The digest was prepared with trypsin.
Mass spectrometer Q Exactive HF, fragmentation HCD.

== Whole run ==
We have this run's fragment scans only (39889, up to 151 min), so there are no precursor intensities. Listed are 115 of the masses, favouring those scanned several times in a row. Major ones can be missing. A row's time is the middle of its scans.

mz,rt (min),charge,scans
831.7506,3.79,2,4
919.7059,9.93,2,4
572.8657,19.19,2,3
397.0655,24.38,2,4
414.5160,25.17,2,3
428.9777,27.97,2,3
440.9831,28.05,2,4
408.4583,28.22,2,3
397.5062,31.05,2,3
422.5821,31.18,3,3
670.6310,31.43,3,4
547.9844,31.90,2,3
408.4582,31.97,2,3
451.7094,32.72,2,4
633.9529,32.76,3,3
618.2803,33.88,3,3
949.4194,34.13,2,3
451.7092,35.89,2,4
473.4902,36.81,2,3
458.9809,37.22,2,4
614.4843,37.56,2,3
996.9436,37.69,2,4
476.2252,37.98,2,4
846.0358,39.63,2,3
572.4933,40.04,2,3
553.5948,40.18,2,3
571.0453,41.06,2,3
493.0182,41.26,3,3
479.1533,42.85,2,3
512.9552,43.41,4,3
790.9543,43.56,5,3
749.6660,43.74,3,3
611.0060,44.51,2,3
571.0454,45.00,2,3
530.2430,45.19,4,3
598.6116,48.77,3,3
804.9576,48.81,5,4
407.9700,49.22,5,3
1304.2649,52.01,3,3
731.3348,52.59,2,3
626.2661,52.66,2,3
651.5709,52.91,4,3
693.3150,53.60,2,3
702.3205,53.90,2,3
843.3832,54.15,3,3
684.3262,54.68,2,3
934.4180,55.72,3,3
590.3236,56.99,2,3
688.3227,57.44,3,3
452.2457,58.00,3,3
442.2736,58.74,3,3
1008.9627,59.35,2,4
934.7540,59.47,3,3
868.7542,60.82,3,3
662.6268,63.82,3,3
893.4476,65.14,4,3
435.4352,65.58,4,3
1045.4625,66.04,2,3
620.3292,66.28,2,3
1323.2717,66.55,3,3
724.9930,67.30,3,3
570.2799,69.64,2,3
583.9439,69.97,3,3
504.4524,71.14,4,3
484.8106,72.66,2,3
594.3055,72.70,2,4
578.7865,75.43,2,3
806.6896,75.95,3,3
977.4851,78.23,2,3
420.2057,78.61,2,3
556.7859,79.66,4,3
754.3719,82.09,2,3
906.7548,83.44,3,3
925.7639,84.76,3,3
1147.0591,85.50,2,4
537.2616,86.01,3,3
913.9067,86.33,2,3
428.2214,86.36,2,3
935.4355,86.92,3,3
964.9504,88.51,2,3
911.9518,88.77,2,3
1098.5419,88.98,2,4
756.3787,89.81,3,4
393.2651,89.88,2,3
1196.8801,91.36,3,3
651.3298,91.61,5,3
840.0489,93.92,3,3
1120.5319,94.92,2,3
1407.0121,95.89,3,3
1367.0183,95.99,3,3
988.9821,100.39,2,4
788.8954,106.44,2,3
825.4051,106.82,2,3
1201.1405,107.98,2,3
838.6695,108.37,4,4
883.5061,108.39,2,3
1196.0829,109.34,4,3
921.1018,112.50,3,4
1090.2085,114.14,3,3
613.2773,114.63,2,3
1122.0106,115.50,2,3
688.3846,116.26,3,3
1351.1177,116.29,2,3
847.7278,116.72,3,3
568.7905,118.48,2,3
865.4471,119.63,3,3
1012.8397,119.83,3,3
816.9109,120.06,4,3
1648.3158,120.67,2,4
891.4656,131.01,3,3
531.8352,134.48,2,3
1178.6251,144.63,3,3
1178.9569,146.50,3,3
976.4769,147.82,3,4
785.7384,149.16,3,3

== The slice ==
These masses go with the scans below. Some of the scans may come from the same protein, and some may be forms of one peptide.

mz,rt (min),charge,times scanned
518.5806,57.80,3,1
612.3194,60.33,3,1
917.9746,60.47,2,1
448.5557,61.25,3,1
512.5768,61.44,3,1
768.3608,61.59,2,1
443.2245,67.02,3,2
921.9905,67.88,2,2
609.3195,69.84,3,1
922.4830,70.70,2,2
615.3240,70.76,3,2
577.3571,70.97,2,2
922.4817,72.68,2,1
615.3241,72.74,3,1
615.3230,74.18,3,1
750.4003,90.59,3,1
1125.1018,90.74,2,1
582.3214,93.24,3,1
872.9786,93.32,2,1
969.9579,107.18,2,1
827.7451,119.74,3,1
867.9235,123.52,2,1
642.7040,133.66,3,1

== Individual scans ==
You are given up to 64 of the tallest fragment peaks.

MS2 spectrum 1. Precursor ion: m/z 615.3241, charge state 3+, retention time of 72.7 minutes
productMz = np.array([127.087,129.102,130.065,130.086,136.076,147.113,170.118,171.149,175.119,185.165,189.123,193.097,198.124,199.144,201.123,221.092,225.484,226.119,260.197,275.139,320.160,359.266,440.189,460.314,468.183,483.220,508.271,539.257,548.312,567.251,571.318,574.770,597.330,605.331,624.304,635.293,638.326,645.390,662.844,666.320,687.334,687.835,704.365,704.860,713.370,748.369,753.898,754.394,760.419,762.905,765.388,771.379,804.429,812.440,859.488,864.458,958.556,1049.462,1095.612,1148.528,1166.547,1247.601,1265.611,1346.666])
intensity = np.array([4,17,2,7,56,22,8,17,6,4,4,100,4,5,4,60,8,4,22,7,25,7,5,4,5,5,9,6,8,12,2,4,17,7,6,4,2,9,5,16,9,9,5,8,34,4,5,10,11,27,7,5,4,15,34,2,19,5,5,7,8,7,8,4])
Suggested sequence: GYVVTN(deam)NHVVDNATVIK
Estimated confidence: very likely, 90%
Runners-up: GYVVTNN(deam)HVVDNATVIK (long shot, 10%)
Fragment annotation (top candidate): 147.113 -> y1, 260.197 -> y2, 359.266 -> y3, 460.314 -> y4, 645.390 -> y6, 760.419 -> y7, 859.488 -> y8, 958.556 -> y9, 1095.612 -> y10, 548.312 -> y10^2+, 605.331 -> y11^2+, 662.844 -> y12^2+, 713.370 -> y13^2+, 762.905 -> y14^2+, 812.440 -> y15^2+, 221.092 -> b2, 320.160 -> b3, 129.102 -> y1-H2O, 130.086 -> y1-NH3, 704.365 -> y13-H2O^2+, 704.860 -> y13-NH3^2+, 753.898 -> y14-H2O^2+, 754.394 -> y14-NH3^2+, 193.097 -> a2, 171.149 -> int. VV-CO, 199.144 -> int. VV, 201.123 -> int. VT, 468.183 -> int. TN(deam)NH, 136.076 -> immonium Y

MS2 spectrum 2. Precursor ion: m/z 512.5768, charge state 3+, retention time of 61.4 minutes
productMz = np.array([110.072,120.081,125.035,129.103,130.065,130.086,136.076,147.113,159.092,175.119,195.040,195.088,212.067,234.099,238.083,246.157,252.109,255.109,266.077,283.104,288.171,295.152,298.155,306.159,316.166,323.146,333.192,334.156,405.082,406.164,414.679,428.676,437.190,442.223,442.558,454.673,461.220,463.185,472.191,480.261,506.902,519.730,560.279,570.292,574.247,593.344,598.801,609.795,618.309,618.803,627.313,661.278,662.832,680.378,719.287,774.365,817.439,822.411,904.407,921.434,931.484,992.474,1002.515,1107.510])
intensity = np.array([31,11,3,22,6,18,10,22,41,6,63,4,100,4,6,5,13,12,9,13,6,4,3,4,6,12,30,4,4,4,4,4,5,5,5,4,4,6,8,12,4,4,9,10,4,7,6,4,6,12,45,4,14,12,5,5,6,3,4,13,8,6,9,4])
Suggested sequence: N(-nh3)NAGGHANHSLFWK
Estimated confidence: long shot, 35%
Runners-up: NN(-nh3)AGGHANHSLFWK (long shot, 35%)
Fragment annotation (top candidate): 147.113 -> y1, 333.192 -> y2, 480.261 -> y3, 593.344 -> y4, 680.378 -> y5, 817.439 -> y6, 931.484 -> y7, 1002.515 -> y8, 570.292 -> y9^2+, 598.801 -> y10^2+, 627.313 -> y11^2+, 662.832 -> y12^2+, 442.223 -> y12^3+, 212.067 -> b2, 283.104 -> b3, 719.287 -> b8, 428.676 -> b9^2+, 472.191 -> b10^2+, 129.103 -> y1-H2O, 130.086 -> y1-NH3, 316.166 -> y2-NH3, 618.309 -> y11-H2O^2+, 618.803 -> y11-NH3^2+, 195.040 -> b2-NH3, 266.077 -> b3-NH3, 463.185 -> b10-H2O^2+, 519.730 -> b11-H2O^2+, 255.109 -> a3, 506.902 -> precursor-NH3^3+, 195.088 -> int. GH, 252.109 -> int. NH, 306.159 -> int. FW-CO, 323.146 -> int. HAN, 334.156 -> int. FW, 110.072 -> immonium H, 120.081 -> immonium F, 159.092 -> immonium W, 442.558 -> y12^3+ iso1

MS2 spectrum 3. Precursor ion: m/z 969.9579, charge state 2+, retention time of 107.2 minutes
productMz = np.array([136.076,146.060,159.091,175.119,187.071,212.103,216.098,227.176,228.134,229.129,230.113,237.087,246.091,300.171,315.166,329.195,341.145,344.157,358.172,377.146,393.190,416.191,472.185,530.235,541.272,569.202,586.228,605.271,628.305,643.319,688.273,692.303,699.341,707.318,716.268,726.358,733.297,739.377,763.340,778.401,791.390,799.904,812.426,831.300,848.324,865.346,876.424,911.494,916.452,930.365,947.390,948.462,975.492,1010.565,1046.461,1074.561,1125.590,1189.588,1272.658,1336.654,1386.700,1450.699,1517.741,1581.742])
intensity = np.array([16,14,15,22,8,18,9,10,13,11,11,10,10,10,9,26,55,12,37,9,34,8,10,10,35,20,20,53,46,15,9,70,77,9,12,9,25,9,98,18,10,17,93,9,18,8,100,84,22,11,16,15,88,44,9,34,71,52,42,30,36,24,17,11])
Suggested sequence: K(carb)GEMNFDVVIASPDAM(ox)R
Estimated confidence: likely, 80%
Runners-up: (carb)-KGEMNFDVVIASPDAM(ox)R (long shot, 10%)
Fragment annotation (top candidate): 175.119 -> y1, 393.190 -> y3, 605.271 -> y5, 692.303 -> y6, 763.340 -> y7, 876.424 -> y8, 975.492 -> y9, 1074.561 -> y10, 1189.588 -> y11, 1336.654 -> y12, 1450.699 -> y13, 1581.742 -> y14, 229.129 -> b2, 358.172 -> b3, 865.346 -> b7, 329.195 -> y3-CH4SO, 541.272 -> y5-CH4SO, 628.305 -> y6-CH4SO, 699.341 -> y7-CH4SO, 812.426 -> y8-CH4SO, 911.494 -> y9-CH4SO, 1010.565 -> y10-CH4SO, 1125.590 -> y11-CH4SO, 1272.658 -> y12-CH4SO, 1386.700 -> y13-CH4SO, 1517.741 -> y14-CH4SO, 212.103 -> b2-NH3, 341.145 -> b3-NH3, 472.185 -> b4-NH3, 586.228 -> b5-NH3, 733.297 -> b6-NH3, 848.324 -> b7-NH3, 947.390 -> b8-NH3, 1046.461 -> b9-NH3, 187.071 -> int. GE, 246.091 -> int. MN, 377.146 -> int. NFD

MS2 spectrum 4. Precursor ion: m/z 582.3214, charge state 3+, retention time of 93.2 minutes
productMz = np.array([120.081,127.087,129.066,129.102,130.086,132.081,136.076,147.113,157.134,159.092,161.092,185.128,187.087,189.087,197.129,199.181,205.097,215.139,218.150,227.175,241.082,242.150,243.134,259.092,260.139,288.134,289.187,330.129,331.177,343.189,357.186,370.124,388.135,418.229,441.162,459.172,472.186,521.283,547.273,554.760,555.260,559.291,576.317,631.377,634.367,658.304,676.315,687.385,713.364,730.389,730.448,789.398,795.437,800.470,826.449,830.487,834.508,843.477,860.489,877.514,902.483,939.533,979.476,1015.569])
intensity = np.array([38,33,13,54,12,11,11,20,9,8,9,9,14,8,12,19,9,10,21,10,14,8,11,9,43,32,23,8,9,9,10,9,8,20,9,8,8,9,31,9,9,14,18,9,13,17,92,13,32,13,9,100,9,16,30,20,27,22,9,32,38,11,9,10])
Suggested sequence: IKDAMK(carb)LLIEEEAAK
Estimated confidence: very likely, 90%
Fragment annotation: 147.113 -> y1, 218.150 -> y2, 289.187 -> y3, 418.229 -> y4, 547.273 -> y5, 676.315 -> y6, 789.398 -> y7, 902.483 -> y8, 1015.569 -> y9, 559.291 -> b5, 730.389 -> b6, 843.477 -> b7, 129.102 -> y1-H2O, 130.086 -> y1-NH3, 658.304 -> y6-H2O, 713.364 -> b6-NH3, 357.186 -> b6-NH3^2+, 826.449 -> b7-NH3, 939.533 -> b8-NH3, 576.317 -> precursor-H2O^3+, 199.181 -> int. LL-CO, 215.139 -> int. IE-CO, 227.175 -> int. LL, 241.082 -> int. EE-H2O, 243.134 -> int. IE, 259.092 -> int. EE, 330.129 -> int. EEA, 370.124 -> int. EEE-H2O, 388.135 -> int. EEE, 459.172 -> int. EEEA

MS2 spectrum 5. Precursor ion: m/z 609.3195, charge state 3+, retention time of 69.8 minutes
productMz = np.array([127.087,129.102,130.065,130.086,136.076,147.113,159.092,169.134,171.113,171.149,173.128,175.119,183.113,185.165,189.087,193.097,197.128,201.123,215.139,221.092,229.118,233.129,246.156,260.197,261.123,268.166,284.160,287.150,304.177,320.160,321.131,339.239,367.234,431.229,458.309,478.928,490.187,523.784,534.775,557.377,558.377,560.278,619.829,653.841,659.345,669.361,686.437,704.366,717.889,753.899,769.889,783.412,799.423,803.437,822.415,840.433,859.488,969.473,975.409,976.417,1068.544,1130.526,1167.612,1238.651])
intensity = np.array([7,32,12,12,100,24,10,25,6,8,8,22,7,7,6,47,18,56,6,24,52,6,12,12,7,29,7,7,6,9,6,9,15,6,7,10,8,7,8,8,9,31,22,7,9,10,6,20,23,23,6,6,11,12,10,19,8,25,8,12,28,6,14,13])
Suggested sequence: GYVVTN(-nh3)NHVVDNATVIK
Estimated confidence: long shot, 20%
Runners-up: GYVVTNN(-nh3)HVVDNATVIK (long shot, 20%)
Fragment annotation (top candidate): 147.113 -> y1, 260.197 -> y2, 859.488 -> y8, 653.841 -> y12^2+, 704.366 -> y13^2+, 753.899 -> y14^2+, 803.437 -> y15^2+, 221.092 -> b2, 320.160 -> b3, 129.102 -> y1-H2O, 130.086 -> y1-NH3, 193.097 -> a2, 136.076 -> immonium Y

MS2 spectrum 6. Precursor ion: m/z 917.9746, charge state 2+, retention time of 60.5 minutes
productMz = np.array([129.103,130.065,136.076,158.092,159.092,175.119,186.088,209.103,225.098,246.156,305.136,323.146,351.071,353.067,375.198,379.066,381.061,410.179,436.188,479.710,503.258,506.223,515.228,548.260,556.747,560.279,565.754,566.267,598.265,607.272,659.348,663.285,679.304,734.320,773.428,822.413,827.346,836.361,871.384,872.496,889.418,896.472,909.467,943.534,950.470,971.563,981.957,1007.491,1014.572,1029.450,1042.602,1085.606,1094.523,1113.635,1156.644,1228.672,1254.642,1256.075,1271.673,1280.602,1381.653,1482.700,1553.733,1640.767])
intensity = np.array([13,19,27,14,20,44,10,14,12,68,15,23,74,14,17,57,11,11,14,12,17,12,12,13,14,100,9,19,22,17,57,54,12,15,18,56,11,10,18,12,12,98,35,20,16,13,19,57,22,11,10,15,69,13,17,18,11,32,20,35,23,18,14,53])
Suggested sequence: YTGNKDAAAAVGK(carb)AVAER
Estimated confidence: likely, 70%
Fragment annotation: 175.119 -> y1, 375.198 -> y3, 773.428 -> y7, 872.496 -> y8, 943.534 -> y9, 1014.572 -> y10, 1085.606 -> y11, 1156.644 -> y12, 1271.673 -> y13, 679.304 -> b6, 560.279 -> b12^2+, 158.092 -> y1-NH3, 1254.642 -> y13-NH3, 822.413 -> b17-NH3^2+, 909.467 -> precursor-NH3^2+, 136.076 -> immonium Y

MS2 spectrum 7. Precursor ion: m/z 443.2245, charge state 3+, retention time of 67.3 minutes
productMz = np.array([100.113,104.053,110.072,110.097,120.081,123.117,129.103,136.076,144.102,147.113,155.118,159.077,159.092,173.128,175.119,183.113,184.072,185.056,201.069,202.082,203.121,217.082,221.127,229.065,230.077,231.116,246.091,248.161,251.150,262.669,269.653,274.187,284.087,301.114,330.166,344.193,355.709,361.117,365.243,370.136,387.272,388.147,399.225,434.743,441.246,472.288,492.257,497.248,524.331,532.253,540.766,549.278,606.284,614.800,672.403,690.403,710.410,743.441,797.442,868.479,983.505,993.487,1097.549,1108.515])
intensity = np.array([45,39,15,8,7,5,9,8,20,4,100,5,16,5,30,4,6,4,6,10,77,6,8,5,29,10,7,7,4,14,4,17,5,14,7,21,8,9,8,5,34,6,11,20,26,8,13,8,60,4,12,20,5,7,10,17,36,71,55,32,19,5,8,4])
Suggested sequence: VMNDASWHLVR
Estimated confidence: near certain, 99%
Fragment annotation: 175.119 -> y1, 274.187 -> y2, 387.272 -> y3, 524.331 -> y4, 262.669 -> y4^2+, 710.410 -> y5, 355.709 -> y5^2+, 797.442 -> y6, 399.225 -> y6^2+, 868.479 -> y7, 434.743 -> y7^2+, 983.505 -> y8, 492.257 -> y8^2+, 1097.549 -> y9, 549.278 -> y9^2+, 614.800 -> y10^2+, 231.116 -> b2, 540.766 -> y9-NH3^2+, 606.284 -> y10-NH3^2+, 203.121 -> a2, 159.077 -> int. AS, 202.082 -> int. ND-CO, 230.077 -> int. ND, 246.091 -> int. MN, 251.150 -> int. HL, 301.114 -> int. NDA, 361.117 -> int. MND, 388.147 -> int. NDAS, 104.053 -> immonium M, 110.072 -> immonium H, 159.092 -> immonium W

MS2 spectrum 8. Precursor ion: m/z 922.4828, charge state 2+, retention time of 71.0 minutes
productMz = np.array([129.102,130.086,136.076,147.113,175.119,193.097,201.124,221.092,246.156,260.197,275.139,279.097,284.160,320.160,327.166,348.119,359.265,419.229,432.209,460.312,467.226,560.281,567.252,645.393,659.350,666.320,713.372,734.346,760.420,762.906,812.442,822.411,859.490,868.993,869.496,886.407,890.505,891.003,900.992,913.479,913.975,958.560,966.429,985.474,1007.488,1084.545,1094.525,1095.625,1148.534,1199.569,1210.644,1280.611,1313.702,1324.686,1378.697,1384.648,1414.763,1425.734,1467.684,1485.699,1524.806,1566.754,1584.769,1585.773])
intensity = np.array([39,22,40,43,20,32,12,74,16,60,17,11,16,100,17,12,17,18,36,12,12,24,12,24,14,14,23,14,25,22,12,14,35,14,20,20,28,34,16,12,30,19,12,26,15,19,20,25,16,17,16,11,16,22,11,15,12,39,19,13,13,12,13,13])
The same neutral mass as scan 1, in a different charge state, but 2 min earlier. A modification may sit on another residue here, which would move the fragments between the two sites. Shared peaks include scan 1's y6, y7, y8, y9, y10, y13^2+, y14^2+ and y15^2+.
Suggested sequence: GYVVTNN(deam)HVVDNATVIK
Estimated confidence: very likely, 95%
Fragment annotation: 147.113 -> y1, 260.197 -> y2, 359.265 -> y3, 460.312 -> y4, 645.393 -> y6, 760.420 -> y7, 859.490 -> y8, 958.560 -> y9, 1095.625 -> y10, 1210.644 -> y11, 1324.686 -> y12, 1425.734 -> y13, 713.372 -> y13^2+, 1524.806 -> y14, 762.906 -> y14^2+, 812.442 -> y15^2+, 221.092 -> b2, 320.160 -> b3, 419.229 -> b4, 886.407 -> b8, 985.474 -> b9, 1084.545 -> b10, 1199.569 -> b11, 1384.648 -> b13, 1485.699 -> b14, 1584.769 -> b15, 129.102 -> y1-H2O, 130.086 -> y1-NH3, 1467.684 -> b14-H2O, 734.346 -> b14-H2O^2+, 1566.754 -> b15-H2O, 193.097 -> a2, 913.479 -> precursor-H2O^2+, 913.975 -> precursor-NH3^2+, 201.124 -> int. VT, 136.076 -> immonium Y, 1585.773 -> b15 iso1

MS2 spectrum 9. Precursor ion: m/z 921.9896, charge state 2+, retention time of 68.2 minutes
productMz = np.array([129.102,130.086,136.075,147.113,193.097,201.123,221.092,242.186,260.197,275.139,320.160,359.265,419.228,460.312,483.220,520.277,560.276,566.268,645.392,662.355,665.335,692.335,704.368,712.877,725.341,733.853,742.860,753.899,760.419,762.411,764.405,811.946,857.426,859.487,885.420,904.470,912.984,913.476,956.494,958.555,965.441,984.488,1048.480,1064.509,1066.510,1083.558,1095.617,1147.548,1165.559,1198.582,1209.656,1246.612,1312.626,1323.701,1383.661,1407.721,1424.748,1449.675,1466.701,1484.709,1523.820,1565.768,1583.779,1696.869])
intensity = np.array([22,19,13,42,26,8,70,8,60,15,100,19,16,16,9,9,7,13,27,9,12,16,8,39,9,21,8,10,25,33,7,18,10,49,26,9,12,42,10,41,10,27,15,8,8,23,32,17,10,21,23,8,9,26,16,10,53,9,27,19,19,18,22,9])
Compared with scan 1, this peptide measures about 0.99 Da lighter. Recurring here: scan 1's y2, y3, y4, y6, y7, y8, y9 and y10. Moved by the same mass, divided by the ion's charge: scan 1's y12^2+ to 662.355, y13^2+ to 712.877, y14^2+ to 762.411, y15^2+ to 811.946.
Suggested sequence: GYVVTNNHVVDNATVIK
Estimated confidence: near certain, 99%
Fragment annotation: 147.113 -> y1, 260.197 -> y2, 359.265 -> y3, 460.312 -> y4, 645.392 -> y6, 760.419 -> y7, 859.487 -> y8, 958.555 -> y9, 1095.617 -> y10, 1209.656 -> y11, 1323.701 -> y12, 662.355 -> y12^2+, 1424.748 -> y13, 712.877 -> y13^2+, 1523.820 -> y14, 762.411 -> y14^2+, 811.946 -> y15^2+, 221.092 -> b2, 320.160 -> b3, 419.228 -> b4, 520.277 -> b5, 885.420 -> b8, 984.488 -> b9, 1083.558 -> b10, 1198.582 -> b11, 1312.626 -> b12, 1383.661 -> b13, 692.335 -> b13^2+, 1484.709 -> b14, 742.860 -> b14^2+, 1583.779 -> b15, 1696.869 -> b16, 129.102 -> y1-H2O, 130.086 -> y1-NH3, 242.186 -> y2-H2O, 1407.721 -> y13-NH3, 704.368 -> y13-NH3^2+, 753.899 -> y14-NH3^2+, 1466.701 -> b14-H2O, 733.853 -> b14-H2O^2+, 1565.768 -> b15-H2O, 193.097 -> a2, 857.426 -> a8, 956.494 -> a9, 912.984 -> precursor-H2O^2+, 913.476 -> precursor-NH3^2+, 201.123 -> int. VT, 136.075 -> immonium Y

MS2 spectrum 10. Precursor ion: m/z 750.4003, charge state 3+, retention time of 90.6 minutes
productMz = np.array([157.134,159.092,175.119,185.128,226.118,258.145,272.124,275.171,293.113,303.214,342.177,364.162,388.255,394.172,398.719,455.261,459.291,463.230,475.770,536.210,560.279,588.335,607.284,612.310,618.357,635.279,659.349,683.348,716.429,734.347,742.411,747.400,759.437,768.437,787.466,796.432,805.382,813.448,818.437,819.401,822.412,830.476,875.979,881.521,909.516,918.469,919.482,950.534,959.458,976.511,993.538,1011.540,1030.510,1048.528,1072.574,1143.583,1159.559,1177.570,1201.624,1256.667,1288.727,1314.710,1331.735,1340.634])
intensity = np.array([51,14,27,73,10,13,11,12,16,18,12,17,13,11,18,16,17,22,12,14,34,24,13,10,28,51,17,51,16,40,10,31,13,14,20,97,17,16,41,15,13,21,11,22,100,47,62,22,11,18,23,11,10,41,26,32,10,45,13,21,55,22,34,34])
Suggested sequence: LAVGDPEHVPAGIYAK(carb)EALQK
Estimated confidence: very likely, 90%
Fragment annotation: 275.171 -> y2, 388.255 -> y3, 459.291 -> y4, 588.335 -> y5, 759.437 -> y6, 830.476 -> y7, 993.538 -> y8, 1331.735 -> y12, 185.128 -> b2, 819.401 -> b8, 918.469 -> b9, 1143.583 -> b12, 1256.667 -> b13, 258.145 -> y2-NH3, 742.411 -> y6-NH3, 813.448 -> y7-NH3, 976.511 -> y8-NH3, 1314.710 -> y12-NH3, 157.134 -> a2, 226.118 -> int. PAG, 272.124 -> int. VGD, 364.162 -> int. PEH, 463.230 -> int. PEHV, 560.279 -> int. PEHVP

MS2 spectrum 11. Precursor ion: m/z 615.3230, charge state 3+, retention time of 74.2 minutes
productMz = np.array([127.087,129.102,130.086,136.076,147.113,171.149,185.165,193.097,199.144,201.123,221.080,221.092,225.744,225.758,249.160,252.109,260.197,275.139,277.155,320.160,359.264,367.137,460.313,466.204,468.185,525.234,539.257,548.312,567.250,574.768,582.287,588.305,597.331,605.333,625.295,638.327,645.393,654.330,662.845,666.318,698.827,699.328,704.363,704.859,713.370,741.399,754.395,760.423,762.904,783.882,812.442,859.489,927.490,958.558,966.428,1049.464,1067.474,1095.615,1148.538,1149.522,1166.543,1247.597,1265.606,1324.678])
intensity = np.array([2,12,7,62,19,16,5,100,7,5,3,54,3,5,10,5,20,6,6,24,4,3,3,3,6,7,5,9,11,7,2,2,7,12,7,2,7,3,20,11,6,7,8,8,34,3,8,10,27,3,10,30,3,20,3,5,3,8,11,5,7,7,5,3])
The same precursor as scan 1. The peaks in common include that scan's y9, y10, y10^2+, y11^2+, y12^2+, y13^2+, y14^2+ and y15^2+.
Suggested sequence: GYVVTN(deam)NHVVDNATVIK
Estimated confidence: very likely, 90%
Runners-up: GYVVTNN(deam)HVVDNATVIK (long shot, 10%)
Fragment annotation (top candidate): 147.113 -> y1, 260.197 -> y2, 359.264 -> y3, 460.313 -> y4, 645.393 -> y6, 760.423 -> y7, 859.489 -> y8, 958.558 -> y9, 1095.615 -> y10, 548.312 -> y10^2+, 605.333 -> y11^2+, 1324.678 -> y12, 662.845 -> y12^2+, 713.370 -> y13^2+, 762.904 -> y14^2+, 812.442 -> y15^2+, 221.092 -> b2, 320.160 -> b3, 129.102 -> y1-H2O, 130.086 -> y1-NH3, 654.330 -> y12-NH3^2+, 704.363 -> y13-H2O^2+, 704.859 -> y13-NH3^2+, 754.395 -> y14-NH3^2+, 783.882 -> b15-H2O^2+, 193.097 -> a2, 171.149 -> int. VV-CO, 199.144 -> int. VV, 201.123 -> int. VT, 252.109 -> int. NH, 367.137 -> int. N(deam)NH, 466.204 -> int. N(deam)NHV, 468.185 -> int. TN(deam)NH, 136.076 -> immonium Y

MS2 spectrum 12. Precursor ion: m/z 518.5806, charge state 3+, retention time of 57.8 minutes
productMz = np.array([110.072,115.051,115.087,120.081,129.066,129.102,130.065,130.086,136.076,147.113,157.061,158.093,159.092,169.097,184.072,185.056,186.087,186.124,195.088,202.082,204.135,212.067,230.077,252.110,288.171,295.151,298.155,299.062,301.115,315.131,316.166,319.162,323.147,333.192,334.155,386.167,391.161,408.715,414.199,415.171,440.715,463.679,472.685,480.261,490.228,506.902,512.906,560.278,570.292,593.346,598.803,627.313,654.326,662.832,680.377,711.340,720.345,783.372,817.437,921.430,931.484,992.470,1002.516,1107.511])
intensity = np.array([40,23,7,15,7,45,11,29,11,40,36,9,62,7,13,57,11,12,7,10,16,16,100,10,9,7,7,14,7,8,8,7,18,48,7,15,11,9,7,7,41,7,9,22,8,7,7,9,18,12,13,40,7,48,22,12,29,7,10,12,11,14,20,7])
Suggested sequence: NN(deam)AGGHANHSLFWK
Estimated confidence: very likely, 95%
Fragment annotation: 147.113 -> y1, 333.192 -> y2, 480.261 -> y3, 593.346 -> y4, 680.377 -> y5, 817.437 -> y6, 931.484 -> y7, 1002.516 -> y8, 570.292 -> y9^2+, 598.803 -> y10^2+, 627.313 -> y11^2+, 662.832 -> y12^2+, 720.345 -> y13^2+, 230.077 -> b2, 301.115 -> b3, 129.102 -> y1-H2O, 130.086 -> y1-NH3, 316.166 -> y2-NH3, 711.340 -> y13-H2O^2+, 212.067 -> b2-H2O, 472.685 -> b10-NH3^2+, 202.082 -> a2, 512.906 -> precursor-NH3^3+, 115.051 -> int. GG, 129.066 -> int. AG, 158.093 -> int. AN-CO, 186.087 -> int. AN, 195.088 -> int. GH, 252.110 -> int. NH, 323.147 -> int. HAN, 334.155 -> int. FW, 110.072 -> immonium H, 120.081 -> immonium F, 159.092 -> immonium W

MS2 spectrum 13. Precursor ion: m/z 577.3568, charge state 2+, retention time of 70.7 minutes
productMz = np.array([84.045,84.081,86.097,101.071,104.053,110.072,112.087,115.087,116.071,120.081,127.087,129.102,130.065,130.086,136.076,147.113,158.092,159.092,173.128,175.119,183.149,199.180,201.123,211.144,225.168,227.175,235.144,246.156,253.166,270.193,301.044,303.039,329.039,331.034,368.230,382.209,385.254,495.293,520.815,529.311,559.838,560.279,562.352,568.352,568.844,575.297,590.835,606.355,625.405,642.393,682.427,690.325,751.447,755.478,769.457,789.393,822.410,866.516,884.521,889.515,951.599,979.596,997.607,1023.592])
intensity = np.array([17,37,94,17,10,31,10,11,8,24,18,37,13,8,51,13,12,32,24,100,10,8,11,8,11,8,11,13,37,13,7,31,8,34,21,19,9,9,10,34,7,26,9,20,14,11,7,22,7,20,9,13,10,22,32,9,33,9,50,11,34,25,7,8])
Suggested sequence: LRELLGSPLR
Estimated confidence: near certain, 99%
Fragment annotation: 175.119 -> y1, 385.254 -> y3, 529.311 -> y5, 642.393 -> y6, 755.478 -> y7, 884.521 -> y8, 520.815 -> y9^2+, 270.193 -> b2, 625.405 -> b5, 682.427 -> b6, 769.457 -> b7, 866.516 -> b8, 979.596 -> b9, 158.092 -> y1-NH3, 368.230 -> y3-NH3, 1023.592 -> y9-NH3, 253.166 -> b2-NH3, 382.209 -> b3-NH3, 495.293 -> b4-NH3, 751.447 -> b7-H2O, 951.599 -> a9, 568.352 -> precursor-H2O^2+, 568.844 -> precursor-NH3^2+, 183.149 -> int. PL-CO, 199.180 -> int. LL-CO, 211.144 -> int. PL, 227.175 -> int. LL, 84.045 -> immonium E-H2O, 86.097 -> immonium L/I, 112.087 -> immonium R-NH3

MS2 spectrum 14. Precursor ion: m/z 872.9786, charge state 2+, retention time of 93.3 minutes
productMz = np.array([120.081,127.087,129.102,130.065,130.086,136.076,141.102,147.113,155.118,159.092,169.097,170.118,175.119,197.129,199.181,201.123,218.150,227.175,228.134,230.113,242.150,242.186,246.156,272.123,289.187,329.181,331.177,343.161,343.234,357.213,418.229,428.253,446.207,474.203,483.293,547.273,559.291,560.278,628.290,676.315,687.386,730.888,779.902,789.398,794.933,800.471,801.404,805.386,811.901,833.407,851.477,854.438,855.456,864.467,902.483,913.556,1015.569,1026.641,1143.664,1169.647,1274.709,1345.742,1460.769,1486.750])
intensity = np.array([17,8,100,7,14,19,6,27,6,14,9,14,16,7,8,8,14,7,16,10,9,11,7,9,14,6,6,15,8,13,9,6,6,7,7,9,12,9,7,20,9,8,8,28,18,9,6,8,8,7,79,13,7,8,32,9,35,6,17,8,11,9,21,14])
The same neutral mass and time as scan 4, whose y2, y3, y4, y5, y6, y7, y8 and y9 are here too. So this is probably the same peptide, although on its own this scan gives no match.
Suggested sequence: no peptide assigned

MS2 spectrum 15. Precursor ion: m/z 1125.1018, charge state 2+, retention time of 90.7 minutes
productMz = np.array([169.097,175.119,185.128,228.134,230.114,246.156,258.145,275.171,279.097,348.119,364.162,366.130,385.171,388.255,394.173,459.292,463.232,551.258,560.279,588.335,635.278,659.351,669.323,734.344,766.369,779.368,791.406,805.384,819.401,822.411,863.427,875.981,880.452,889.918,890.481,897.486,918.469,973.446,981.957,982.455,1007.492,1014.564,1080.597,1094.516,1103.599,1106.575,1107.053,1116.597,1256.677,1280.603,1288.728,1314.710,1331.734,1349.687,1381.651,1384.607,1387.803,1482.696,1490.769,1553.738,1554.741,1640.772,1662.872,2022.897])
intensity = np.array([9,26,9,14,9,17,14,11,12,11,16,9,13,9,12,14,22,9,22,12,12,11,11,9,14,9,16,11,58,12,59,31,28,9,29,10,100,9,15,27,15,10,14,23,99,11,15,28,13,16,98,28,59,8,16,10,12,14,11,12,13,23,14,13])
Same neutral mass as scan 10, in a different charge state and at about the same time. Shared peaks include scan 10's b2, b8, b9, y2, y3, y4, y5 and y12.
Suggested sequence: LAVGDPEHVPAGIYAK(carb)EALQK
Estimated confidence: very likely, 90%
Fragment annotation: 275.171 -> y2, 388.255 -> y3, 459.292 -> y4, 588.335 -> y5, 1331.734 -> y12, 897.486 -> y16^2+, 185.128 -> b2, 819.401 -> b8, 918.469 -> b9, 1490.769 -> b15, 258.145 -> y2-NH3, 1314.710 -> y12-NH3, 791.406 -> a8, 1116.597 -> precursor-NH3^2+, 228.134 -> int. AVG, 364.162 -> int. PEH, 463.232 -> int. PEHV, 560.279 -> int. PEHVP

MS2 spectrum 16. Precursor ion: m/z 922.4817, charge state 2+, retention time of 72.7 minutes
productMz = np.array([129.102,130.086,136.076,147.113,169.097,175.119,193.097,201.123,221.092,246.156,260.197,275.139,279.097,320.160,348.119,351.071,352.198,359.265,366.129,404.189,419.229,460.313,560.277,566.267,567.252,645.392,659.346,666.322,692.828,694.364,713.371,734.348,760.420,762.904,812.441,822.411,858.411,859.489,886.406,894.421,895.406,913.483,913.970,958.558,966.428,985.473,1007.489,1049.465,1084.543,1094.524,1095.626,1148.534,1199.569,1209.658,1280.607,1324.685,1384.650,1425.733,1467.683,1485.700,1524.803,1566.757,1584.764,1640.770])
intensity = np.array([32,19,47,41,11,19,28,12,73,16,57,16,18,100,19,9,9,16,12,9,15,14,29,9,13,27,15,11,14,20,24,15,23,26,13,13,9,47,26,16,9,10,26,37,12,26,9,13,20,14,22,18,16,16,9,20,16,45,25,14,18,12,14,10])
Same neutral mass as scan 1, at another charge and at about the same time. The peaks in common include that scan's y6, y7, y8, y9, y10, y13^2+, y14^2+ and y15^2+.
Suggested sequence: GYVVTN(deam)NHVVDNATVIK
Estimated confidence: very likely, 95%
Fragment annotation: 147.113 -> y1, 260.197 -> y2, 359.265 -> y3, 460.313 -> y4, 645.392 -> y6, 760.420 -> y7, 859.489 -> y8, 958.558 -> y9, 1095.626 -> y10, 1209.658 -> y11, 1324.685 -> y12, 1425.733 -> y13, 713.371 -> y13^2+, 1524.803 -> y14, 762.904 -> y14^2+, 812.441 -> y15^2+, 221.092 -> b2, 320.160 -> b3, 419.229 -> b4, 886.406 -> b8, 985.473 -> b9, 1084.543 -> b10, 1199.569 -> b11, 1384.650 -> b13, 692.828 -> b13^2+, 1485.700 -> b14, 1584.764 -> b15, 129.102 -> y1-H2O, 130.086 -> y1-NH3, 1467.683 -> b14-H2O, 734.348 -> b14-H2O^2+, 1566.757 -> b15-H2O, 193.097 -> a2, 858.411 -> a8, 913.483 -> precursor-H2O^2+, 913.970 -> precursor-NH3^2+, 201.123 -> int. VT, 136.076 -> immonium Y

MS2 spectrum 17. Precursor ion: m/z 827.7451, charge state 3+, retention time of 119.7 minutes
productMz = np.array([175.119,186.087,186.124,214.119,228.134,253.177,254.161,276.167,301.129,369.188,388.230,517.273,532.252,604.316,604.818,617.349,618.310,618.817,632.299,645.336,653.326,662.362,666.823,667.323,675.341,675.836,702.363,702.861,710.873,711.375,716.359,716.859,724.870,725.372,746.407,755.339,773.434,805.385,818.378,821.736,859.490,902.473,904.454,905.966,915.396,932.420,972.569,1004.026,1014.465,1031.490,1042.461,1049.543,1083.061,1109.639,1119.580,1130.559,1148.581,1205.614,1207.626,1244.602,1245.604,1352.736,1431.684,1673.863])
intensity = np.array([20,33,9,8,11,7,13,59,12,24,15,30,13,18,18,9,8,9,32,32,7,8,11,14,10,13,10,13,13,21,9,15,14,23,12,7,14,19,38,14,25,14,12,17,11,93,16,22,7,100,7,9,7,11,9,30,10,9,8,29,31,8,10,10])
Suggested sequence: GQMSAPVHSSFGWHLIELLDTR
Estimated confidence: very likely, 90%
Fragment annotation: 175.119 -> y1, 276.167 -> y2, 746.407 -> y6, 859.490 -> y7, 972.569 -> y8, 1109.639 -> y9, 1352.736 -> y11, 1673.863 -> y14, 905.966 -> y15^2+, 1004.026 -> y17^2+, 1083.061 -> y19^2+, 1148.581 -> y20^2+, 186.087 -> b2, 755.339 -> b14^2+

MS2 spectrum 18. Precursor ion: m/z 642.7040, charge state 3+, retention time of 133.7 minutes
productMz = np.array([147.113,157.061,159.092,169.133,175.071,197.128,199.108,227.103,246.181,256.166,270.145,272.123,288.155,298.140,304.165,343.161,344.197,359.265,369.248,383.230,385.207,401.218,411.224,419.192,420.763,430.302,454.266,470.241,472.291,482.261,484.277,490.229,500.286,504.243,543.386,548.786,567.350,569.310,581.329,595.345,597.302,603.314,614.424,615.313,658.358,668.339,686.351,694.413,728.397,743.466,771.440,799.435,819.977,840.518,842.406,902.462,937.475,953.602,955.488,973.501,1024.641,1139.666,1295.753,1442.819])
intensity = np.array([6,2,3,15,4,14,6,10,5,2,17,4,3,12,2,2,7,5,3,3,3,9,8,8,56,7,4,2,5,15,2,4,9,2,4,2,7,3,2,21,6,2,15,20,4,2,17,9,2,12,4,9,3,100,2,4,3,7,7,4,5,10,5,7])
Suggested sequence: TSVPVFGVDALPEALALVK
Estimated confidence: near certain, 99%
Fragment annotation: 147.113 -> y1, 246.181 -> y2, 359.265 -> y3, 430.302 -> y4, 543.386 -> y5, 614.424 -> y6, 743.466 -> y7, 840.518 -> y8, 420.763 -> y8^2+, 953.602 -> y9, 1024.641 -> y10, 1139.666 -> y11, 1295.753 -> y13, 1442.819 -> y14, 819.977 -> y16^2+, 288.155 -> b3, 385.207 -> b4, 484.277 -> b5, 902.462 -> b9, 973.501 -> b10, 270.145 -> b3-H2O, 955.488 -> b10-H2O, 169.133 -> int. VP-CO, 197.128 -> int. VP, 199.108 -> int. PE-CO, 227.103 -> int. PE, 256.166 -> int. ALA, 272.123 -> int. GVD, 298.140 -> int. PEA, 304.165 -> int. VFG, 343.161 -> int. GVDA, 344.197 -> int. PVF, 369.248 -> int. ALAL, 383.230 -> int. SVPV, 401.218 -> int. PVFG, 411.224 -> int. ALPE, 419.192 -> int. FGVD, 482.261 -> int. PEALA, 500.286 -> int. PVFGV, 595.345 -> int. PEALAL, 615.313 -> int. PVFGVD

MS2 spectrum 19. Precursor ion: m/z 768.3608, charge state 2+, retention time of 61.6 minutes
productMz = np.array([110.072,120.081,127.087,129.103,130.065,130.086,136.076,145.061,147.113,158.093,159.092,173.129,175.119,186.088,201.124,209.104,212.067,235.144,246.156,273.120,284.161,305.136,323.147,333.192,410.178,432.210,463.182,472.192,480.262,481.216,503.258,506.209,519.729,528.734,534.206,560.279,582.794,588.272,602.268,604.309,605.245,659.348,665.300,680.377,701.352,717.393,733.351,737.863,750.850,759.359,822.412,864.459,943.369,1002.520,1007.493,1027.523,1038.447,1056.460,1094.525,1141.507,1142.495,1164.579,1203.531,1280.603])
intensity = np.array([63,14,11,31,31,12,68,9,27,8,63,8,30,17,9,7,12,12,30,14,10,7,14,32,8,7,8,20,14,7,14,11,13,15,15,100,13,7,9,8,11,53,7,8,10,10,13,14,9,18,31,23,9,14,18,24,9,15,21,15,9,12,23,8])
Suggested sequence: N(-nh3)NAGGHANHSLFWK
Estimated confidence: long shot, 35%
Runners-up: NN(-nh3)AGGHANHSLFWK (long shot, 35%)
Fragment annotation (top candidate): 147.113 -> y1, 333.192 -> y2, 480.262 -> y3, 680.377 -> y5, 1002.520 -> y8, 212.067 -> b2, 534.206 -> b6, 605.245 -> b7, 943.369 -> b10, 472.192 -> b10^2+, 1056.460 -> b11, 528.734 -> b11^2+, 1203.531 -> b12, 602.268 -> b12^2+, 129.103 -> y1-H2O, 130.086 -> y1-NH3, 463.182 -> b10-H2O^2+, 1038.447 -> b11-H2O, 519.729 -> b11-H2O^2+, 506.209 -> a6, 759.359 -> precursor-H2O^2+, 186.088 -> int. AGG, 323.147 -> int. HAN, 410.178 -> int. ANHS, 110.072 -> immonium H, 120.081 -> immonium F, 159.092 -> immonium W

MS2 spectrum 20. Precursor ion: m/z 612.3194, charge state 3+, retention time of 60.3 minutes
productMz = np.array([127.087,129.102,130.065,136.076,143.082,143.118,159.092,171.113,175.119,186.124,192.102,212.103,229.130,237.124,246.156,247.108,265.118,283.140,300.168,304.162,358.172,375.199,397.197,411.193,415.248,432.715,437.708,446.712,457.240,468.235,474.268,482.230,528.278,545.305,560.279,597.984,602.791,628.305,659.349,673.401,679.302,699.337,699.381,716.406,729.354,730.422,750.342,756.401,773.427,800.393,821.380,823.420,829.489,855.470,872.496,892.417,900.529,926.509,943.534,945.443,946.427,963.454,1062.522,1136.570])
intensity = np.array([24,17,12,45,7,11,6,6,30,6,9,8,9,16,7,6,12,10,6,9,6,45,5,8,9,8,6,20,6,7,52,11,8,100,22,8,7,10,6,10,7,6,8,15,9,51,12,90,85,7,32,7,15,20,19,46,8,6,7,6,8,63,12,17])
Suggested sequence: YTGNKDAAAAVGK(carb)AVAER
Estimated confidence: very likely, 90%
Fragment annotation: 175.119 -> y1, 304.162 -> y2, 375.199 -> y3, 474.268 -> y4, 545.305 -> y5, 716.406 -> y6, 773.427 -> y7, 872.496 -> y8, 943.534 -> y9, 265.118 -> b2, 679.302 -> b6, 750.342 -> b7, 821.380 -> b8, 411.193 -> b8^2+, 892.417 -> b9, 446.712 -> b9^2+, 963.454 -> b10, 482.230 -> b10^2+, 1062.522 -> b11, 560.279 -> b12^2+, 358.172 -> y3-NH3, 457.240 -> y4-NH3, 528.278 -> y5-NH3, 699.381 -> y6-NH3, 756.401 -> y7-NH3, 855.470 -> y8-NH3, 926.509 -> y9-NH3, 247.108 -> b2-H2O, 437.708 -> b9-H2O^2+, 945.443 -> b10-H2O, 946.427 -> b10-NH3, 237.124 -> a2, 143.082 -> int. AA, 143.118 -> int. AV-CO, 171.113 -> int. AV, 229.130 -> int. GK(carb), 300.168 -> int. GNK, 136.076 -> immonium Y

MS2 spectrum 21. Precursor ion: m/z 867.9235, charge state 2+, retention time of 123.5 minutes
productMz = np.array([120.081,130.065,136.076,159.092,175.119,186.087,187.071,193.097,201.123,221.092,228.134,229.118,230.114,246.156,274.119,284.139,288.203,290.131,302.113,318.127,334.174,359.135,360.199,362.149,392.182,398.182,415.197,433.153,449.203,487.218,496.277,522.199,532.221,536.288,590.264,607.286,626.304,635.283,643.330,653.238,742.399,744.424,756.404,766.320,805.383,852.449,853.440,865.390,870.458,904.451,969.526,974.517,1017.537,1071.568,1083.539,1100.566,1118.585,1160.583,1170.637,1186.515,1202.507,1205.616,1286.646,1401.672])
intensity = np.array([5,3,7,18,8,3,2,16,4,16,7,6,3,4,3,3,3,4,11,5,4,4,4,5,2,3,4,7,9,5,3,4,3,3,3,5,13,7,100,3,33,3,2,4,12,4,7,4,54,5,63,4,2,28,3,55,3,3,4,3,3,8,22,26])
Suggested sequence: GYIDWMVQVPWNAR
Estimated confidence: near certain, 99%
Fragment annotation: 175.119 -> y1, 246.156 -> y2, 360.199 -> y3, 643.330 -> y5, 742.399 -> y6, 870.458 -> y7, 969.526 -> y8, 1100.566 -> y9, 1286.646 -> y10, 1401.672 -> y11, 221.092 -> b2, 334.174 -> b3, 449.203 -> b4, 635.283 -> b5, 766.320 -> b6, 865.390 -> b7, 626.304 -> y5-NH3, 1083.539 -> y9-NH3, 193.097 -> a2, 607.286 -> a5, 186.087 -> int. NA, 201.123 -> int. ID-CO, 228.134 -> int. VQ, 229.118 -> int. ID, 274.119 -> int. DW-CO, 284.139 -> int. PW, 290.131 -> int. WM-CO, 302.113 -> int. DW, 318.127 -> int. WM, 392.182 -> int. YID, 398.182 -> int. PWN, 415.197 -> int. IDW, 433.153 -> int. DWM, 532.221 -> int. DWMV, 136.076 -> immonium Y, 159.092 -> immonium W

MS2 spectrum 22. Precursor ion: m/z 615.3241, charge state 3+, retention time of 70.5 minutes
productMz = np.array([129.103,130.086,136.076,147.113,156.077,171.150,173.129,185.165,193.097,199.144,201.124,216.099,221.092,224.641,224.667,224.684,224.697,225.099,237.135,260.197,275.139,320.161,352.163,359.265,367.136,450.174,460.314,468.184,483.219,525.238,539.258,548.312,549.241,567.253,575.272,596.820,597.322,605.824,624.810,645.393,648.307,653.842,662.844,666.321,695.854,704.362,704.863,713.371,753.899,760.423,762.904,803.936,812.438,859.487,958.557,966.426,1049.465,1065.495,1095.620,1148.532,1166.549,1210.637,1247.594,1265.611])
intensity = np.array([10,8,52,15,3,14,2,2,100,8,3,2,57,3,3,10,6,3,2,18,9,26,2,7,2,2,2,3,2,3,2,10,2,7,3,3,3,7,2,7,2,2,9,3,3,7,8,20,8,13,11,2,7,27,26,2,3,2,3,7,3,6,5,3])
Same precursor as scan 1, but 2 min earlier. A modification may sit on another residue here, which would move the fragments between the two sites. Recurring here: scan 1's y8, y9, y10, y10^2+, y12^2+, y13^2+, y14^2+ and y15^2+.
Suggested sequence: GYVVTNN(deam)HVVDNATVIK
Estimated confidence: near certain, 98%
Fragment annotation: 147.113 -> y1, 260.197 -> y2, 359.265 -> y3, 460.314 -> y4, 645.393 -> y6, 760.423 -> y7, 859.487 -> y8, 958.557 -> y9, 1095.620 -> y10, 548.312 -> y10^2+, 1210.637 -> y11, 605.824 -> y11^2+, 662.844 -> y12^2+, 713.371 -> y13^2+, 762.904 -> y14^2+, 812.438 -> y15^2+, 221.092 -> b2, 320.161 -> b3, 129.103 -> y1-H2O, 130.086 -> y1-NH3, 596.820 -> y11-H2O^2+, 653.842 -> y12-H2O^2+, 704.362 -> y13-H2O^2+, 704.863 -> y13-NH3^2+, 753.899 -> y14-H2O^2+, 648.307 -> b12-H2O^2+, 193.097 -> a2, 171.150 -> int. VV-CO, 173.129 -> int. VT-CO, 199.144 -> int. VV, 201.124 -> int. VT, 216.099 -> int. TN, 237.135 -> int. HV, 352.163 -> int. N(deam)HV, 367.136 -> int. NN(deam)H, 468.184 -> int. TNN(deam)H, 136.076 -> immonium Y, 597.322 -> y11-H2O^2+ iso1

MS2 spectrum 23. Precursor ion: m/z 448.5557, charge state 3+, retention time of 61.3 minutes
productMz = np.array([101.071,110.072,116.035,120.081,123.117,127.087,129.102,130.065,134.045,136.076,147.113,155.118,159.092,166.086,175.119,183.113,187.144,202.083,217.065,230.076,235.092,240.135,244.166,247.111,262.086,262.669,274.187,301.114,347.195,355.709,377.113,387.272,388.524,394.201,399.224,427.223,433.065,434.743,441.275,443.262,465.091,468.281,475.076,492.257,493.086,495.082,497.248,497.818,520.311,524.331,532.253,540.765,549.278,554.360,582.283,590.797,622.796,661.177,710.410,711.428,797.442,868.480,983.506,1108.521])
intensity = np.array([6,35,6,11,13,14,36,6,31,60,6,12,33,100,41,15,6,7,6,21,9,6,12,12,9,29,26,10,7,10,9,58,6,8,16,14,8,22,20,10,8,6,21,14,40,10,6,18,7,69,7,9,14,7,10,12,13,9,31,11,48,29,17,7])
Against scan 7, this peptide measures about 15.99 Da heavier. Recurring here: scan 7's y5^2+, y6, y6^2+, y7, y7^2+, y8, y8^2+ and y9^2+. Shifted by that mass, divided by the ion's charge: that scan's b2 to 247.111, y10^2+ to 622.796.
Suggested sequence: VM(ox)NDASWHLVR
Estimated confidence: near certain, 99%
Fragment annotation: 175.119 -> y1, 274.187 -> y2, 387.272 -> y3, 524.331 -> y4, 262.669 -> y4^2+, 710.410 -> y5, 355.709 -> y5^2+, 797.442 -> y6, 399.224 -> y6^2+, 868.480 -> y7, 434.743 -> y7^2+, 983.506 -> y8, 492.257 -> y8^2+, 549.278 -> y9^2+, 622.796 -> y10^2+, 247.111 -> b2, 347.195 -> y5-NH3^2+, 540.765 -> y9-NH3^2+, 590.797 -> y10-CH4SO^2+, 183.113 -> b2-CH4SO, 427.223 -> precursor-CH4SO^3+, 202.083 -> int. ND-CO, 230.076 -> int. ND, 262.086 -> int. M(ox)N, 301.114 -> int. NDA, 377.113 -> int. M(ox)ND, 110.072 -> immonium H, 159.092 -> immonium W

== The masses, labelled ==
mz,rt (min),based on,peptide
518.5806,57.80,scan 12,NN(deam)AGGHANHSLFWK
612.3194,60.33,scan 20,YTGNKDAAAAVGK(carb)AVAER
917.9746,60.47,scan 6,YTGNKDAAAAVGK(carb)AVAER (uncertain)
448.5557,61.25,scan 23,VM(ox)NDASWHLVR
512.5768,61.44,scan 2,N(-nh3)NAGGHANHSLFWK (only a guess)
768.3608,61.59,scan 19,N(-nh3)NAGGHANHSLFWK (only a guess)
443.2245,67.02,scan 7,VMNDASWHLVR
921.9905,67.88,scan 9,GYVVTNNHVVDNATVIK
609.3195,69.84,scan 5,GYVVTN(-nh3)NHVVDNATVIK (only a guess)
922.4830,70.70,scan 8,GYVVTNN(deam)HVVDNATVIK
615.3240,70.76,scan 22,GYVVTNN(deam)HVVDNATVIK
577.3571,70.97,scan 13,LRELLGSPLR
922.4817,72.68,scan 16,GYVVTN(deam)NHVVDNATVIK
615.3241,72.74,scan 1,GYVVTN(deam)NHVVDNATVIK (site uncertain)
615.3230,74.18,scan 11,GYVVTN(deam)NHVVDNATVIK (site uncertain)
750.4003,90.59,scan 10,LAVGDPEHVPAGIYAK(carb)EALQK
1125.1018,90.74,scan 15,LAVGDPEHVPAGIYAK(carb)EALQK
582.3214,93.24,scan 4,IKDAMK(carb)LLIEEEAAK
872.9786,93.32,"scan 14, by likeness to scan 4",IKDAMK(carb)LLIEEEAAK
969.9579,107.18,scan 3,K(carb)GEMNFDVVIASPDAM(ox)R (site uncertain)
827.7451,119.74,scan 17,GQMSAPVHSSFGWHLIELLDTR
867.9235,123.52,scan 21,GYIDWMVQVPWNAR
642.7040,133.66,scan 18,TSVPVFGVDALPEALALVK